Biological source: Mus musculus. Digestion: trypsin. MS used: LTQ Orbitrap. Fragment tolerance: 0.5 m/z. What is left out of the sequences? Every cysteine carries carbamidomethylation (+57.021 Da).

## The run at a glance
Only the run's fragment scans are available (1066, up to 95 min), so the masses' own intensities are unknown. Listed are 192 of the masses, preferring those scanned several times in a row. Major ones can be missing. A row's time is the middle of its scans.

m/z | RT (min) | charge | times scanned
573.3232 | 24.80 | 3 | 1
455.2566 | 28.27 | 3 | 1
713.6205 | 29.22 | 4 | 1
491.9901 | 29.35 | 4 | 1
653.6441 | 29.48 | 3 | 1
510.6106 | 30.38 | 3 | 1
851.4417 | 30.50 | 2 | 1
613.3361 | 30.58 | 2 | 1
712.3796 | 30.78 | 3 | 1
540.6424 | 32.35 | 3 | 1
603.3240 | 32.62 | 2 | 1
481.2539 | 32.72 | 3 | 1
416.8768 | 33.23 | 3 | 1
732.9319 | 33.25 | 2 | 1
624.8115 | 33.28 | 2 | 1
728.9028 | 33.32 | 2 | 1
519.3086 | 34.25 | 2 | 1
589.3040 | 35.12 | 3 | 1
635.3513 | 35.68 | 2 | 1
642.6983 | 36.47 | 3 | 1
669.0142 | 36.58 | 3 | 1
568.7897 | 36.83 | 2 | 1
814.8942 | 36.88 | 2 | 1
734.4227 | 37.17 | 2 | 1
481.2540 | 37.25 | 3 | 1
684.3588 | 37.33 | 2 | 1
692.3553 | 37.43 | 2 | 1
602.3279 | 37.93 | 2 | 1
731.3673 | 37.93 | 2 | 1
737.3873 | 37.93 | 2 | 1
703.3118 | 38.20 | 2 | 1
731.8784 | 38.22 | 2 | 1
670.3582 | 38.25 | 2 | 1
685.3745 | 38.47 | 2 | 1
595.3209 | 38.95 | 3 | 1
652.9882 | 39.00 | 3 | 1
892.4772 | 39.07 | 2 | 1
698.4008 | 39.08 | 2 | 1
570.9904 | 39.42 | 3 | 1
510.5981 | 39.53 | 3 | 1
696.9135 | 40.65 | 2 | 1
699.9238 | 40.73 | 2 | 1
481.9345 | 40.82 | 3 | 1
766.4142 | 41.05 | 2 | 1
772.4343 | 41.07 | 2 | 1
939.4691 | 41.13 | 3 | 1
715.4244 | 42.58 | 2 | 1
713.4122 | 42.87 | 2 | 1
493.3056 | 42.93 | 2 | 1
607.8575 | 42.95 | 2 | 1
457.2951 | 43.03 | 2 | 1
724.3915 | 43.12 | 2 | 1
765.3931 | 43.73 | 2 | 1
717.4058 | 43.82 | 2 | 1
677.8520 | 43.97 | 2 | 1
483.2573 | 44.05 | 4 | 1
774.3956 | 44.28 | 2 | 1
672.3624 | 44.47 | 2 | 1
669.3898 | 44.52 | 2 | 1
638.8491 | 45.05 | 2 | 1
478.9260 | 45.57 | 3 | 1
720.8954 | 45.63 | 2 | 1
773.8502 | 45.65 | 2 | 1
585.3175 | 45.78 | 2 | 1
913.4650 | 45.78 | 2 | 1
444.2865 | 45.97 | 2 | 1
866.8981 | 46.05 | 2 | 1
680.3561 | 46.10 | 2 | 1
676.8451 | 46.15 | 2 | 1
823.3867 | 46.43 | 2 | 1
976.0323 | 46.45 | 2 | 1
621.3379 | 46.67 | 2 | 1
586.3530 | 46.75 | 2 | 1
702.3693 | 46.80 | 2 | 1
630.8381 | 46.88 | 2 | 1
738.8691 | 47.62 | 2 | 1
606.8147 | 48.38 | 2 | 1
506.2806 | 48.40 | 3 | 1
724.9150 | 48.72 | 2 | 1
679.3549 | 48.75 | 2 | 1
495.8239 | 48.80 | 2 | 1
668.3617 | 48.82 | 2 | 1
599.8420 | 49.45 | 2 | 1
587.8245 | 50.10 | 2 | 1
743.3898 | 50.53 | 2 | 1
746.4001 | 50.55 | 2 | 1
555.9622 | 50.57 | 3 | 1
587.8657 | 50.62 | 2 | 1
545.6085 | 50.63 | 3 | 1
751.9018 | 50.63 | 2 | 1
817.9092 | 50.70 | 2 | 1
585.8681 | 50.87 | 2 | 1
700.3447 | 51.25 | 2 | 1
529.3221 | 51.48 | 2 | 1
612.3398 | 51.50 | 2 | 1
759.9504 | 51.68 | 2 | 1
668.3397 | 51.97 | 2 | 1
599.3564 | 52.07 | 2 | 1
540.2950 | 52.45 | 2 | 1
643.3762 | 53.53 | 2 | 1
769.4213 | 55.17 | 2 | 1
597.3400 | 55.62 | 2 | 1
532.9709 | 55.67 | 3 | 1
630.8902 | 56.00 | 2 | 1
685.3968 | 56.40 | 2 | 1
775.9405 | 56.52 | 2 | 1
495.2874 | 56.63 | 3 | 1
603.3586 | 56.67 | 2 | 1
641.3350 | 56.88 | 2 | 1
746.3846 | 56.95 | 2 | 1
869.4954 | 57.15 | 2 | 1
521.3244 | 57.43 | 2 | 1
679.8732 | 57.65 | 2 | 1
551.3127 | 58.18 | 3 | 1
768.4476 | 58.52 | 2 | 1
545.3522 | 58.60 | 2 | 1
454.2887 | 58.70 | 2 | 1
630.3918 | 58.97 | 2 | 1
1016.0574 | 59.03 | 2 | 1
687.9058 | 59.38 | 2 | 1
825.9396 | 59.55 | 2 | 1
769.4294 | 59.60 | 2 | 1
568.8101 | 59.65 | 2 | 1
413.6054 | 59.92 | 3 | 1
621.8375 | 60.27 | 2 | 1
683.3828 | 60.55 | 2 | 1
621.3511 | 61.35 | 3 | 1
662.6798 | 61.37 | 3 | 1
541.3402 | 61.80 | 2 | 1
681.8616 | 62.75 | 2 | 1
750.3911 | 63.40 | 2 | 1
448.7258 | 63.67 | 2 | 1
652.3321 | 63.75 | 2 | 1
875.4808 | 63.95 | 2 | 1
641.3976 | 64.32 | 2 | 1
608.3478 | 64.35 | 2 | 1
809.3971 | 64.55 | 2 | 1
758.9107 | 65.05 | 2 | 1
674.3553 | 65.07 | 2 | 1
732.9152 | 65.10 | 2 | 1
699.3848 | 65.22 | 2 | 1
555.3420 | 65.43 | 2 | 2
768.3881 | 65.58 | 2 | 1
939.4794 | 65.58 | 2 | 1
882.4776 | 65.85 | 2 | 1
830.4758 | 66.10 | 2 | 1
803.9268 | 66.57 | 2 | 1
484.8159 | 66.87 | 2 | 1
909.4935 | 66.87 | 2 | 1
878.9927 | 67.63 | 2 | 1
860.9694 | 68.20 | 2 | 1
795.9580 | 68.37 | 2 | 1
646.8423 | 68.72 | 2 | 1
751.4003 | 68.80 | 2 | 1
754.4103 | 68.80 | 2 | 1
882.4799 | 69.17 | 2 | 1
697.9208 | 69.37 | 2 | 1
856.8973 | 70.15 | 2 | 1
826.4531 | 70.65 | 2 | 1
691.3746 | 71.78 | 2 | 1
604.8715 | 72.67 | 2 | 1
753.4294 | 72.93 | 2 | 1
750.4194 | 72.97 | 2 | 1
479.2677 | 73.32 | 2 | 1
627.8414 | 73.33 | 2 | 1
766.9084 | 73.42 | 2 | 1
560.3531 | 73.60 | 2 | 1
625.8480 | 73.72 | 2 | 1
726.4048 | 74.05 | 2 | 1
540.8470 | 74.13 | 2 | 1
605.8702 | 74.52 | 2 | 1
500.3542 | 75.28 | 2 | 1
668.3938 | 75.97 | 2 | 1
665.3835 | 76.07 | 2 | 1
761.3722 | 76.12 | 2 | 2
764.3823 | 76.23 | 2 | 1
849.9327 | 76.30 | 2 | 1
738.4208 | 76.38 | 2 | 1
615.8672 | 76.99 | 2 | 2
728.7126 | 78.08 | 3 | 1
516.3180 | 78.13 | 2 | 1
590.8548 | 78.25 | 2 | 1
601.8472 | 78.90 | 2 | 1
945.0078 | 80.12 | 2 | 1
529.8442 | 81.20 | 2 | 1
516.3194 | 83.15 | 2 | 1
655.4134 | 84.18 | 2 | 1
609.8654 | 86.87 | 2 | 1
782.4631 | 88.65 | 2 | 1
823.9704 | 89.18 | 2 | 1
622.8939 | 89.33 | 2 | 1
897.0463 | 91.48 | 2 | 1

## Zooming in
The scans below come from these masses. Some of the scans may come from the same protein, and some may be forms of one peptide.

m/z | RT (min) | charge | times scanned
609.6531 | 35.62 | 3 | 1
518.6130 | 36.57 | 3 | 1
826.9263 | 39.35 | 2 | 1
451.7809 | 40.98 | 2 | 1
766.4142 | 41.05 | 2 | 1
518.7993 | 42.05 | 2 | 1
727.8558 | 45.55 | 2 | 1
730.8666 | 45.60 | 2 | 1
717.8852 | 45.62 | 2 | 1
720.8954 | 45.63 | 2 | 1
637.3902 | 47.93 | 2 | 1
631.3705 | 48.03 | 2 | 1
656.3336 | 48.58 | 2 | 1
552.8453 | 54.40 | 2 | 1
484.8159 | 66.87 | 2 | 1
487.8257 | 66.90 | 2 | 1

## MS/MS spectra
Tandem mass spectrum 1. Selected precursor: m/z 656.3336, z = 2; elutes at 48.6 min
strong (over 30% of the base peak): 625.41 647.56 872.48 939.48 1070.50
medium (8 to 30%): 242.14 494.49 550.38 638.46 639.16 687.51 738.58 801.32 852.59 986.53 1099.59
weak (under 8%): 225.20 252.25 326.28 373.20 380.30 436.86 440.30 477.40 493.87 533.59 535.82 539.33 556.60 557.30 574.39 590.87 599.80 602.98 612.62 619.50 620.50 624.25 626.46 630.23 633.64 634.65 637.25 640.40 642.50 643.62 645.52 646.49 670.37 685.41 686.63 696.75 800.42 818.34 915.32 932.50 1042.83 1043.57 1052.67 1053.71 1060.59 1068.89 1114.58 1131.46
Candidate sequences:
* IQMSNLMNQAR[Label:13C(6)] (high, 99%)
Source protein: V-type proton ATPase subunit E 1 (Atp6v1e1, P50518)
Assigned peaks:
ion	m/z
y(2)+	252.25
y(3)+	380.30
y(4)+	494.49
y(5)+	625.41
y(6)+	738.58
y(7)+	852.59
y(8)+	939.48
y(9)+	1070.50
b(2)+	242.14
b(3)+	373.20
b(5)+	574.39
b(6)+	687.51
b(7)+	818.34
b(8)+	932.50
b(9)+	1060.59
b(10)+	1131.46
y(9)-H2O+	1052.67
b(2)-NH3+	225.20
b(5)-NH3+	557.30
b(6)-NH3+	670.37
b(7)-H2O+	800.42
b(7)-NH3+	801.32
b(9)-NH3+	1043.57
b(10)-NH3+	1114.58
prec-H2O++	647.56
y(5)+ M+1	626.46

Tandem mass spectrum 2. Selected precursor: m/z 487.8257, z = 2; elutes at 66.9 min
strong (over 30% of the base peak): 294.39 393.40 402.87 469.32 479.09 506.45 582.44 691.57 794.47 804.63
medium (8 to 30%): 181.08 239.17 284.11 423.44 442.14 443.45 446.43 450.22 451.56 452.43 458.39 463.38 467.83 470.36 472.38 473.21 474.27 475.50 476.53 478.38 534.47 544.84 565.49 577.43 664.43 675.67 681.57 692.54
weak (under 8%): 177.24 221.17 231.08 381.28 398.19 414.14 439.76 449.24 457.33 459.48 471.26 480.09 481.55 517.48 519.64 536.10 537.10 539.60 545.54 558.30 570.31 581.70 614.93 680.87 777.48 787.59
Candidate sequences:
* GLLNAIVIR[Label:13C(6)] (high, 99%)
Source protein: Ornithine aminotransferase, mitochondrial (Oat, P29758)
Assigned peaks:
ion	m/z
y(1)+	181.08
y(2)+	294.39
y(3)+	393.40
y(4)+	506.45
y(5)+	577.43
y(6)+	691.57
y(7)+	804.63
y(7)++	402.87
b(4)+	398.19
b(5)+	469.32
b(6)+	582.44
b(7)+	681.57
b(8)+	794.47
y(7)-NH3+	787.59
b(4)-NH3+	381.28
b(6)-NH3+	565.49
b(7)-NH3+	664.43
b(8)-NH3+	777.48
prec-H2O++	479.09
b(5)+ M+1	470.36
y(6)+ M+1	692.54

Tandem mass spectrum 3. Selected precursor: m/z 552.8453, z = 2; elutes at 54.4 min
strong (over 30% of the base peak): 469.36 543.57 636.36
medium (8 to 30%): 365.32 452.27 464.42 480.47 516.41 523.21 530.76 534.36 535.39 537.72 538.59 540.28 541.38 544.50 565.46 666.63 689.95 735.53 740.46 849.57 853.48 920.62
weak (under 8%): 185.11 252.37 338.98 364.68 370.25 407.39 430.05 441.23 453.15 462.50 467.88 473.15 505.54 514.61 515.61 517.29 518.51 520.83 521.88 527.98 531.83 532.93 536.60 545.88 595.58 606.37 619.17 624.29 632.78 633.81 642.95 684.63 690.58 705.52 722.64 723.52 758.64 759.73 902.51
Candidate sequences:
* ALANVATVLAR[Label:13C(6)] (high, 99%)
Source protein: Nicastrin (Ncstn, P57716)
Assigned peaks:
ion	m/z
y(2)+	252.37
y(3)+	365.32
y(4)+	464.42
y(5)+	565.46
y(6)+	636.36
y(7)+	735.53
y(8)+	849.57
y(9)+	920.62
b(2)+	185.11
b(4)+	370.25
b(5)+	469.36
b(6)+	540.28
b(8)+	740.46
b(9)+	853.48
y(9)-H2O+	902.51
b(5)-NH3+	452.27
b(7)-NH3+	624.29
prec-H2O++	543.57
b(5)-NH3+ M+1	453.15
b(6)+ M+1	541.38

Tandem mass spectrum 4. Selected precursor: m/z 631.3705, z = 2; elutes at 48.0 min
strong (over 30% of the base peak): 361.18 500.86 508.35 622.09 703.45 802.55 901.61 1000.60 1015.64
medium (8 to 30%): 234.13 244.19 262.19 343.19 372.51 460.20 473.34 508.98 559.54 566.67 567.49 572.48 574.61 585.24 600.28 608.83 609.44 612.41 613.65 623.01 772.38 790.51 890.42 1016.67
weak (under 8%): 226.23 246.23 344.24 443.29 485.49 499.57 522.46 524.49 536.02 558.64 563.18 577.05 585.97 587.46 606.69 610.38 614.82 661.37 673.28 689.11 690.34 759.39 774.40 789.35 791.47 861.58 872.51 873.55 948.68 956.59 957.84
Candidate sequences:
* NFVVVMVTKPK (high, 99%)
Source protein: UV excision repair protein RAD23 homolog B (Rad23b, P54728)
Assigned peaks:
ion	m/z
y(4)+	473.34
y(5)+	572.48
y(6)+	703.45
y(7)+	802.55
y(8)+	901.61
y(9)+	1000.60
y(9)++	500.86
y(10)++	574.61
b(2)+	262.19
b(3)+	361.18
b(4)+	460.20
b(6)+	690.34
b(7)+	789.35
b(8)+	890.42
y(2)-H2O+	226.23
b(3)-H2O+	343.19
b(4)-NH3+	443.29
b(6)-NH3+	673.28
b(7)-NH3+	772.38
b(8)-H2O+	872.51
b(8)-NH3+	873.55
a(2)+	234.13
y(2)+ or b(2)-H2O+	244.19
prec-H2O++	622.09

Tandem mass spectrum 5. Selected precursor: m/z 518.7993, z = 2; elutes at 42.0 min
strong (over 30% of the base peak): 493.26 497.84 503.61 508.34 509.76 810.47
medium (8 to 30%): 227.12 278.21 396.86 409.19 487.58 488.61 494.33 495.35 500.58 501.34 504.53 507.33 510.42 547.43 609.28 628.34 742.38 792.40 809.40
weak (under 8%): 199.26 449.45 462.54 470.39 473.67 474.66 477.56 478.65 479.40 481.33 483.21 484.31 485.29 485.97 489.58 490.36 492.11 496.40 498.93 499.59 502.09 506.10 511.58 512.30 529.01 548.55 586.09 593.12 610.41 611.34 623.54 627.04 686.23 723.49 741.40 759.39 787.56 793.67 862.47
Candidate sequences:
* LLSNTVMPR[Label:13C(6)] (high, 99%)
Source protein: Catenin alpha-1 (Ctnna1, P26231)
Assigned peaks:
ion	m/z
y(2)+	278.21
y(3)+	409.19
y(4)+	508.34
y(5)+	609.28
y(7)+	810.47
b(2)+	227.12
b(6)+	628.34
b(7)+	759.39
y(7)-H2O+	792.40
y(7)-H2O++	396.86
b(5)-NH3+	512.30
b(7)-H2O+	741.40
b(7)-NH3+	742.38
a(2)+	199.26
prec-H2O++	509.76

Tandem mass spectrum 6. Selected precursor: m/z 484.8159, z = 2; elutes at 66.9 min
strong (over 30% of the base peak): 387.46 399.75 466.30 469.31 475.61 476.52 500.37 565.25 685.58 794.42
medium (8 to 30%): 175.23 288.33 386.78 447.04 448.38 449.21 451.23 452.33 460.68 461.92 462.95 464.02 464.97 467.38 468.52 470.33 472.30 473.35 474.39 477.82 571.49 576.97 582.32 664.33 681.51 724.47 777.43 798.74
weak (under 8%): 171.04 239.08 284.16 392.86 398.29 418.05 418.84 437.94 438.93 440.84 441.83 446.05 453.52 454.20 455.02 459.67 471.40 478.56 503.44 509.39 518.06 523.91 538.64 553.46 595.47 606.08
Against scan 2, the neutral mass is about 6.02 Da lighter. Recurring here: that scan's b(4)+, b(5)+, b(6)+, b(7)+ and b(8)+. Moved by the same mass: that scan's y(1)+ to 175.23, y(2)+ to 288.33, y(3)+ to 387.46, y(4)+ to 500.37, y(5)+ to 571.49.
Candidate sequences:
* GLLNAIVIR (high, 99%)
Source protein: Ornithine aminotransferase, mitochondrial (Oat, P29758)
Assigned peaks:
ion	m/z
y(1)+	175.23
y(2)+	288.33
y(3)+	387.46
y(4)+	500.37
y(5)+	571.49
y(6)+	685.58
y(7)+	798.74
y(7)++	399.75
b(2)+	171.04
b(3)+	284.16
b(4)+	398.29
b(5)+	469.31
b(6)+	582.32
b(7)+	681.51
b(8)+	794.42
y(5)-H2O+	553.46
b(5)-H2O+	451.23
b(5)-NH3+	452.33
prec-H2O++	475.61
b(5)-NH3+ M+1	453.52
b(5)+ M+1	470.33

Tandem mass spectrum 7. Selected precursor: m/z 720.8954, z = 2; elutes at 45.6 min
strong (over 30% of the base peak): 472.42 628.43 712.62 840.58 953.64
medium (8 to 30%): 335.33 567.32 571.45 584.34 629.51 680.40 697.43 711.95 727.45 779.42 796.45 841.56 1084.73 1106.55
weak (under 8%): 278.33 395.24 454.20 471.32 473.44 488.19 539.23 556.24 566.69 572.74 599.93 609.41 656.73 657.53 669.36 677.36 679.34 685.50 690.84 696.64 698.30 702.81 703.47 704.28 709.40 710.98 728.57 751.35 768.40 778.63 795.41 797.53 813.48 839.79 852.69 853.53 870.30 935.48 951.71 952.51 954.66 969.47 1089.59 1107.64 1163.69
Candidate sequences:
* AGNNMLLVGVHGPR[Label:13C(6)] (high, 99%)
Source protein: Filamin-A (Flna, Q8BTM8)
Assigned peaks:
ion	m/z
y(2)+	278.33
y(3)+	335.33
y(4)+	472.42
y(5)+	571.45
y(6)+	628.43
y(7)+	727.45
y(8)+	840.58
y(9)+	953.64
y(10)+	1084.73
y(11)++	599.93
y(13)++	685.50
b(5)+	488.19
b(8)+	813.48
b(11)+	1106.55
b(12)+	1163.69
b(5)-NH3+	471.32
b(6)-NH3+	584.34
b(7)-NH3+	697.43
b(8)-H2O+	795.41
b(8)-NH3+	796.45
b(10)-NH3+	952.51
b(11)-NH3+	1089.59
prec-H2O++	711.95
y(4)+ M+1	473.44
y(6)+ M+1	629.51
b(7)-NH3+ M+1	698.30
y(7)+ M+1	728.57
b(8)-NH3+ M+1	797.53
y(8)+ M+1	841.56
y(9)+ M+1	954.66
b(11)+ M+1	1107.64

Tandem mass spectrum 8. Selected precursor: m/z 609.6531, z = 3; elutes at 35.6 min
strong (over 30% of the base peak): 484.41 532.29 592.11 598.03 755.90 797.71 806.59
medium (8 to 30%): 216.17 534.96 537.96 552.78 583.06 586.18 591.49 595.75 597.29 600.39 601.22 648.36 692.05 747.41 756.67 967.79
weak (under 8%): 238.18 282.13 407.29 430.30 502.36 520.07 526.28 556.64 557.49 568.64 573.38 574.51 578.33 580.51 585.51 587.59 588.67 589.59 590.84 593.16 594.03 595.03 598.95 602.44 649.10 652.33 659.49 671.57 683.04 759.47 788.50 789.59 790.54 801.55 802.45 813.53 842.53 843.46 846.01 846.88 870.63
Candidate sequences:
* SQTQSLNTPGPTLSHPR[Label:13C(6)] (high, 99%)
Source protein: Vinexin (Sorbs3, Q9R1Z8)
Assigned peaks:
ion	m/z
y(4)+	502.36
y(7)+	813.53
y(9)+	967.79
y(9)++	484.41
y(10)++	534.96
y(11)++	592.11
y(12)++	648.36
y(13)++	692.05
y(14)++	755.90
y(15)++	806.59
b(2)+	216.17
b(5)+	532.29
b(7)+	759.47
y(5)-H2O+	597.29
y(11)-H2O++	583.06
y(15)-H2O++	797.71
b(12)-H2O++	598.03

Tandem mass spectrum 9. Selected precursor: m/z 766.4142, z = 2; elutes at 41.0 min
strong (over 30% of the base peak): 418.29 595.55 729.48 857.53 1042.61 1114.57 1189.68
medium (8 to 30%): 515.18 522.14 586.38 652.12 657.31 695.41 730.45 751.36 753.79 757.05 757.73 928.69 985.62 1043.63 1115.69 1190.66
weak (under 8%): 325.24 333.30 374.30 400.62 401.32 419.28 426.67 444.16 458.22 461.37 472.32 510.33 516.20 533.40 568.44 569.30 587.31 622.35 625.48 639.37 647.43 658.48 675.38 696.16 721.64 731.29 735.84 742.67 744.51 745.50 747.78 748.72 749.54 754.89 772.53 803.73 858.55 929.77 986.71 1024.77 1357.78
Candidate sequences:
* AASIFGGAKPVDTAAR (high, 99%)
Source protein: Eukaryotic translation initiation factor 4B (Eif4b, Q8BGD9)
Assigned peaks:
ion	m/z
y(4)+	418.29
y(5)+	533.40
y(7)+	729.48
y(8)+	857.53
y(9)+	928.69
y(10)+	985.62
y(11)+	1042.61
y(11)++	522.14
y(12)+	1189.68
y(12)++	595.55
y(13)++	652.12
y(14)++	695.41
b(8)+	675.38
b(12)+	1114.57
b(15)+	1357.78
y(4)-NH3+	401.32
b(4)-H2O+	325.24
b(5)-H2O+	472.32
b(7)-H2O+	586.38
b(8)-H2O+	657.31
a(8)+	647.43
prec-H2O++	757.73
y(4)+ M+1	419.28
b(7)-H2O+ M+1	587.31
b(8)-H2O+ M+1	658.48
y(7)+ M+1	730.45
y(8)+ M+1	858.55
y(9)+ M+1	929.77
y(10)+ M+1	986.71
y(11)+ M+1	1043.63
b(12)+ M+1	1115.69
y(12)+ M+1	1190.66

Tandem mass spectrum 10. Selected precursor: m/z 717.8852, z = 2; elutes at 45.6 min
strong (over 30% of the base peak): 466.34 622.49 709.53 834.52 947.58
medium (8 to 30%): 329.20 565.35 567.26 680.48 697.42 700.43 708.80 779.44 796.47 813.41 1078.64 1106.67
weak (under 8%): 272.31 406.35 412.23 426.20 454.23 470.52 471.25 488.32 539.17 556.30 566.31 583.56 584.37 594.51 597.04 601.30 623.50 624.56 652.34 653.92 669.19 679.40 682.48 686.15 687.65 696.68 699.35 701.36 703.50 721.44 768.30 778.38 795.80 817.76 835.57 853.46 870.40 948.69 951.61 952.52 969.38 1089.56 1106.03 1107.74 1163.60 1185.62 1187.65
Compared with scan 7, this peptide measures about 6.02 Da lighter. Shared peaks include that scan's b(5)+, b(8)+, b(11)+ and b(12)+. Shifted by that mass: that scan's y(2)+ to 272.31, y(3)+ to 329.20, y(4)+ to 466.34, y(5)+ to 565.35, y(6)+ to 622.49.
Candidate sequences:
* AGNNMLLVGVHGPR (high, 99%)
Source protein: Filamin-A (Flna, Q8BTM8)
Assigned peaks:
ion	m/z
y(2)+	272.31
y(3)+	329.20
y(4)+	466.34
y(5)+	565.35
y(6)+	622.49
y(7)+	721.44
y(8)+	834.52
y(9)+	947.58
y(10)+	1078.64
y(12)++	653.92
y(13)++	682.48
b(5)+	488.32
b(6)+	601.30
b(8)+	813.41
b(9)+	870.40
b(11)+	1106.67
b(12)+	1163.60
b(5)-NH3+	471.25
b(6)-NH3+	584.37
b(7)-NH3+	697.42
b(8)-NH3+	796.47
b(9)-NH3+	853.46
b(10)-H2O+	951.61
b(10)-NH3+	952.52
b(11)-NH3+	1089.56
prec-H2O++	708.80
y(5)+ M+1	566.31
y(6)+ M+1	623.50
y(8)+ M+1	835.57
y(9)+ M+1	948.69
b(11)+ M+1	1107.74

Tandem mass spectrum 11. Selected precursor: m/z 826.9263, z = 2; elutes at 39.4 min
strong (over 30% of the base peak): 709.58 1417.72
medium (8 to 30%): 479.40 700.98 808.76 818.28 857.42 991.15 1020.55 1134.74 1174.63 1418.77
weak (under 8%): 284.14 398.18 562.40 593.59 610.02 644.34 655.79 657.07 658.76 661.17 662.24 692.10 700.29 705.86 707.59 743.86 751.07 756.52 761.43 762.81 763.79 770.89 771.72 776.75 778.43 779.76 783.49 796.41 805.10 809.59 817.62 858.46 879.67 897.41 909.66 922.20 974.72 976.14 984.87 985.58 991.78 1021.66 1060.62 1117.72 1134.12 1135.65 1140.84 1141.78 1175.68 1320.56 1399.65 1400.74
Candidate sequences:
* TK[Label:13C(6)]PWNYTYNPQTK[Label:13C(6)] (high, 99%)
Source protein: Glycogenin-1 (Gyg1, Q9R062)
Assigned peaks:
ion	m/z
y(4)+	479.40
y(6)+	756.52
y(7)+	857.42
y(8)+	1020.55
y(9)+	1134.74
y(10)+	1320.56
y(11)+	1417.72
y(11)++	709.58
b(6)+	796.41
b(7)+	897.41
b(8)+	1060.62
b(9)+	1174.63
y(9)-NH3+	1117.72
y(11)-NH3+	1400.74
b(6)-H2O+	778.43
prec-H2O++	818.28
y(7)+ M+1	858.46
y(8)+ M+1	1021.66
y(9)+ M+1	1135.65
b(9)+ M+1	1175.68
y(11)+ M+1	1418.77

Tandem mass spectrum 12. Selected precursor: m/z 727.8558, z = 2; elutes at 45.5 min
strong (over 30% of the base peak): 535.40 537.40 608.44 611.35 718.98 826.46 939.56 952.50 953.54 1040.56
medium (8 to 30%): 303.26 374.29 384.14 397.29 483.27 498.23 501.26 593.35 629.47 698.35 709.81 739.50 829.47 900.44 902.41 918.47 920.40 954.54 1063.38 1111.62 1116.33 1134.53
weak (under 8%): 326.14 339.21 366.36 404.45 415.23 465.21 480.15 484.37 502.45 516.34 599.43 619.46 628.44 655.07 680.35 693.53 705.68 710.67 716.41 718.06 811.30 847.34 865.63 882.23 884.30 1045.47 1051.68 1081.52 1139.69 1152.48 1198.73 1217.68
Candidate sequences:
* AGAGSATLSMAYAGAR (high, 99%)
Source protein: Malate dehydrogenase, mitochondrial (Mdh2, P08249)
Assigned peaks:
ion	m/z
y(3)+	303.26
y(4)+	374.29
y(5)+	537.40
y(6)+	608.44
y(7)+	739.50
y(8)+	826.46
y(9)+	939.56
y(10)+	1040.56
y(11)+	1111.62
y(12)+	1198.73
y(13)++	628.44
b(6)+	415.23
b(7)+	516.34
b(8)+	629.47
b(9)+	716.41
b(10)+	847.34
b(11)+	918.47
b(12)+	1081.52
b(13)+	1152.48
b(5)-H2O+	326.14
b(6)-H2O+	397.29
b(7)-H2O+	498.23
b(8)-H2O+	611.35
b(9)-H2O+	698.35
b(10)-H2O+	829.47
b(11)-H2O+	900.44
b(13)-H2O+	1134.53
prec-H2O++	718.98

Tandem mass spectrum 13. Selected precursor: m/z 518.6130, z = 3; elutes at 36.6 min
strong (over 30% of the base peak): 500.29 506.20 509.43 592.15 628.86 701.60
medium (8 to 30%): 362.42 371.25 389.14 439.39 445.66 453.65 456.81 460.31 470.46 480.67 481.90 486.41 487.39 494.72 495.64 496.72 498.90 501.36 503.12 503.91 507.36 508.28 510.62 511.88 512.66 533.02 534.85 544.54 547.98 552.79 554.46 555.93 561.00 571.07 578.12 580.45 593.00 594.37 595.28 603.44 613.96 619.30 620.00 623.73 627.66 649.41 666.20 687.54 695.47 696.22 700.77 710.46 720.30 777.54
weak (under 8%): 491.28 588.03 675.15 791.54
Candidate sequences:
* YK[Label:13C(6)]R[Label:13C(6)]PGYGAYDAFK[Label:13C(6)] (high, 99%)
Source protein: Eukaryotic translation initiation factor 2 subunit 1 (Eif2s1, Q6ZWX6)
Assigned peaks:
ion	m/z
y(3)+	371.25
y(4)+	486.41
y(5)+	649.41
y(6)+	720.30
y(10)++	547.98
y(11)++	628.86
y(12)++	696.22
b(3)+	460.31
b(9)++	534.85
b(10)++	592.15
b(12)++	701.60
b(6)+ or y(7)+	777.54

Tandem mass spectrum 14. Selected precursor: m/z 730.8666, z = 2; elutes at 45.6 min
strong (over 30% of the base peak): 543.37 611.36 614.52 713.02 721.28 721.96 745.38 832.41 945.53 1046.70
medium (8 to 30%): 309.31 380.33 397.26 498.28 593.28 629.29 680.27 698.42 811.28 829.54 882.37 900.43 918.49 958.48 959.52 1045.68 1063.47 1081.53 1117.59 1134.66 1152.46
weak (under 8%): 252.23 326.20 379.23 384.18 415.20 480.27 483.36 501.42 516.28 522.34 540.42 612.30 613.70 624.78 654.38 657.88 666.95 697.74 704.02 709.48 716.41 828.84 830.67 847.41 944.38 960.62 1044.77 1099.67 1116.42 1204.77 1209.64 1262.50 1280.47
Against scan 12, this peptide measures about 6.02 Da heavier. The peaks in common include scan 12's b(6)+, b(7)+, b(8)+, b(9)+, b(10)+, b(11)+, b(12)+ and b(13)+. Moved by the same mass: scan 12's y(3)+ to 309.31, y(4)+ to 380.33, y(5)+ to 543.37, y(6)+ to 614.52, y(7)+ to 745.38.
Candidate sequences:
* AGAGSATLSMAYAGAR[Label:13C(6)] (high, 99%)
Source protein: Malate dehydrogenase, mitochondrial (Mdh2, P08249)
Assigned peaks:
ion	m/z
y(2)+	252.23
y(3)+	309.31
y(4)+	380.33
y(5)+	543.37
y(6)+	614.52
y(7)+	745.38
y(8)+	832.41
y(9)+	945.53
y(10)+	1046.70
y(11)+	1117.59
y(12)+	1204.77
y(14)++	666.95
b(6)+	415.20
b(7)+	516.28
b(8)+	629.29
b(9)+	716.41
b(10)+	847.41
b(11)+	918.49
b(12)+	1081.53
b(13)+	1152.46
b(14)+	1209.64
y(11)-H2O+	1099.67
y(14)-H2O++	657.88
b(5)-H2O+	326.20
b(6)-H2O+	397.26
b(7)-H2O+	498.28
b(8)-H2O+	611.36
b(9)-H2O+	698.42
b(10)-H2O+	829.54
b(11)-H2O+	900.43
b(12)-H2O+	1063.47
b(13)-H2O+	1134.66
prec-H2O++	721.96
b(8)-H2O+ M+1	612.30
b(10)-H2O+ M+1	830.67

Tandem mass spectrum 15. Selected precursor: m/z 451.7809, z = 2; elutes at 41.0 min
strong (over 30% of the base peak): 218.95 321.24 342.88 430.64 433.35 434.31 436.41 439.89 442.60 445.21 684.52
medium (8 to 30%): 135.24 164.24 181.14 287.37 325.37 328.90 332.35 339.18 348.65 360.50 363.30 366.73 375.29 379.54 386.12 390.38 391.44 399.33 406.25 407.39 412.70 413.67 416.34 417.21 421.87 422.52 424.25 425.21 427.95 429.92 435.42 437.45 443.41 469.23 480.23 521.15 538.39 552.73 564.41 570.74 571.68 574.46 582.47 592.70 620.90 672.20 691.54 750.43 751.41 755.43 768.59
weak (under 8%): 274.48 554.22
Candidate sequences:
* AFLHIPAK[Label:13C(6)] (high, 99%)
Source protein: Nidogen-1 (Nid1, P10493)
Assigned peaks:
ion	m/z
y(3)+	321.24
y(4)+	434.31
y(6)+	684.52
y(6)++	342.88
b(3)+	332.35
b(4)+	469.23
b(7)+	750.43
y(7)++ or y(4)-H2O+	416.34
prec-H2O++	442.60
y(4)+ M+1	435.42

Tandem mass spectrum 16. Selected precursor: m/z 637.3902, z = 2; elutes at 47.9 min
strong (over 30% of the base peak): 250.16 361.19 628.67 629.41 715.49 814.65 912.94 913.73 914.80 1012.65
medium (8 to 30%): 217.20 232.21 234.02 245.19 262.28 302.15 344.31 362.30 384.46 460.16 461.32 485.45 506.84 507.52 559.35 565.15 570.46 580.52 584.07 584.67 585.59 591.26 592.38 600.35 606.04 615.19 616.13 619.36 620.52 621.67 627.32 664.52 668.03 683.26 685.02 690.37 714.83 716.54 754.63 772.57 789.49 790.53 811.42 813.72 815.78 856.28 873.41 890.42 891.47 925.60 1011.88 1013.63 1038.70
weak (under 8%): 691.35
Against scan 4, the neutral mass is about 12.04 Da heavier. The peaks in common include that scan's b(2)+, b(3)+, b(4)+, b(6)+, b(7)+ and b(8)+. Shifted by that mass: scan 4's y(4)+ to 485.45, y(6)+ to 715.49, y(7)+ to 814.65, y(8)+ to 913.73, y(9)+ to 1012.65.
Candidate sequences:
* NFVVVMVTK[Label:13C(6)]PK[Label:13C(6)] (high, 99%)
Source protein: UV excision repair protein RAD23 homolog B (Rad23b, P54728)
Assigned peaks:
ion	m/z
y(2)+	250.16
y(3)+	384.46
y(4)+	485.45
y(6)+	715.49
y(7)+	814.65
y(8)+	913.73
y(9)+	1012.65
y(9)++	506.84
y(10)++	580.52
b(2)+	262.28
b(3)+	361.19
b(4)+	460.16
b(5)+	559.35
b(6)+	690.37
b(7)+	789.49
b(8)+	890.42
y(2)-H2O+	232.21
b(2)-NH3+	245.19
b(3)-NH3+	344.31
b(8)-NH3+	873.41
a(2)+	234.02
prec-H2O++	628.67
b(3)+ M+1	362.30
b(6)+ M+1	691.35
y(6)+ M+1	716.54
b(7)+ M+1	790.53
y(7)+ M+1	815.78
b(8)+ M+1	891.47
y(8)+ M+1	914.80
y(9)+ M+1	1013.63

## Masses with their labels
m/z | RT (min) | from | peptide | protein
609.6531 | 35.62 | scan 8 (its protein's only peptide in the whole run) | SQTQSLNTPGPTLSHPR[Label:13C(6)] | Sorbs3 (rests on one peptide)
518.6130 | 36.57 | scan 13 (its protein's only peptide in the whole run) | YK[Label:13C(6)]R[Label:13C(6)]PGYGAYDAFK[Label:13C(6)] | Eif2s1 (rests on one peptide)
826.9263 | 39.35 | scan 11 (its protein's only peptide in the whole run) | TK[Label:13C(6)]PWNYTYNPQTK[Label:13C(6)] | Gyg1 (rests on one peptide)
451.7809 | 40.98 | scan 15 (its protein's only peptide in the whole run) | AFLHIPAK[Label:13C(6)] | Nid1 (rests on one peptide)
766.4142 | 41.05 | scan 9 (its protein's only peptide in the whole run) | AASIFGGAKPVDTAAR | Eif4b (rests on one peptide)
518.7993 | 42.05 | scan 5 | LLSNTVMPR[Label:13C(6)] | Ctnna1
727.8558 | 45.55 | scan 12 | AGAGSATLSMAYAGAR | Mdh2
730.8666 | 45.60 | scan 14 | AGAGSATLSMAYAGAR[Label:13C(6)] | Mdh2
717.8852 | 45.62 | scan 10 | AGNNMLLVGVHGPR | Flna
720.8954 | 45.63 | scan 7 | AGNNMLLVGVHGPR[Label:13C(6)] | Flna
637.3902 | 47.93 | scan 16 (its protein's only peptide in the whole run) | NFVVVMVTK[Label:13C(6)]PK[Label:13C(6)] | Rad23b (rests on one peptide)
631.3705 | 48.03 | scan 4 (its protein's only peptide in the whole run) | NFVVVMVTKPK | Rad23b (rests on one peptide)
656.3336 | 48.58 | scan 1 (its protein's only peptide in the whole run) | IQMSNLMNQAR[Label:13C(6)] | Atp6v1e1 (rests on one peptide)
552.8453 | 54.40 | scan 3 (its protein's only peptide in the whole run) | ALANVATVLAR[Label:13C(6)] | Ncstn (rests on one peptide)
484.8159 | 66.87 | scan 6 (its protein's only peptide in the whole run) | GLLNAIVIR | Oat (rests on one peptide)
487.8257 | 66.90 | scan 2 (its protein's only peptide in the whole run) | GLLNAIVIR[Label:13C(6)] | Oat (rests on one peptide)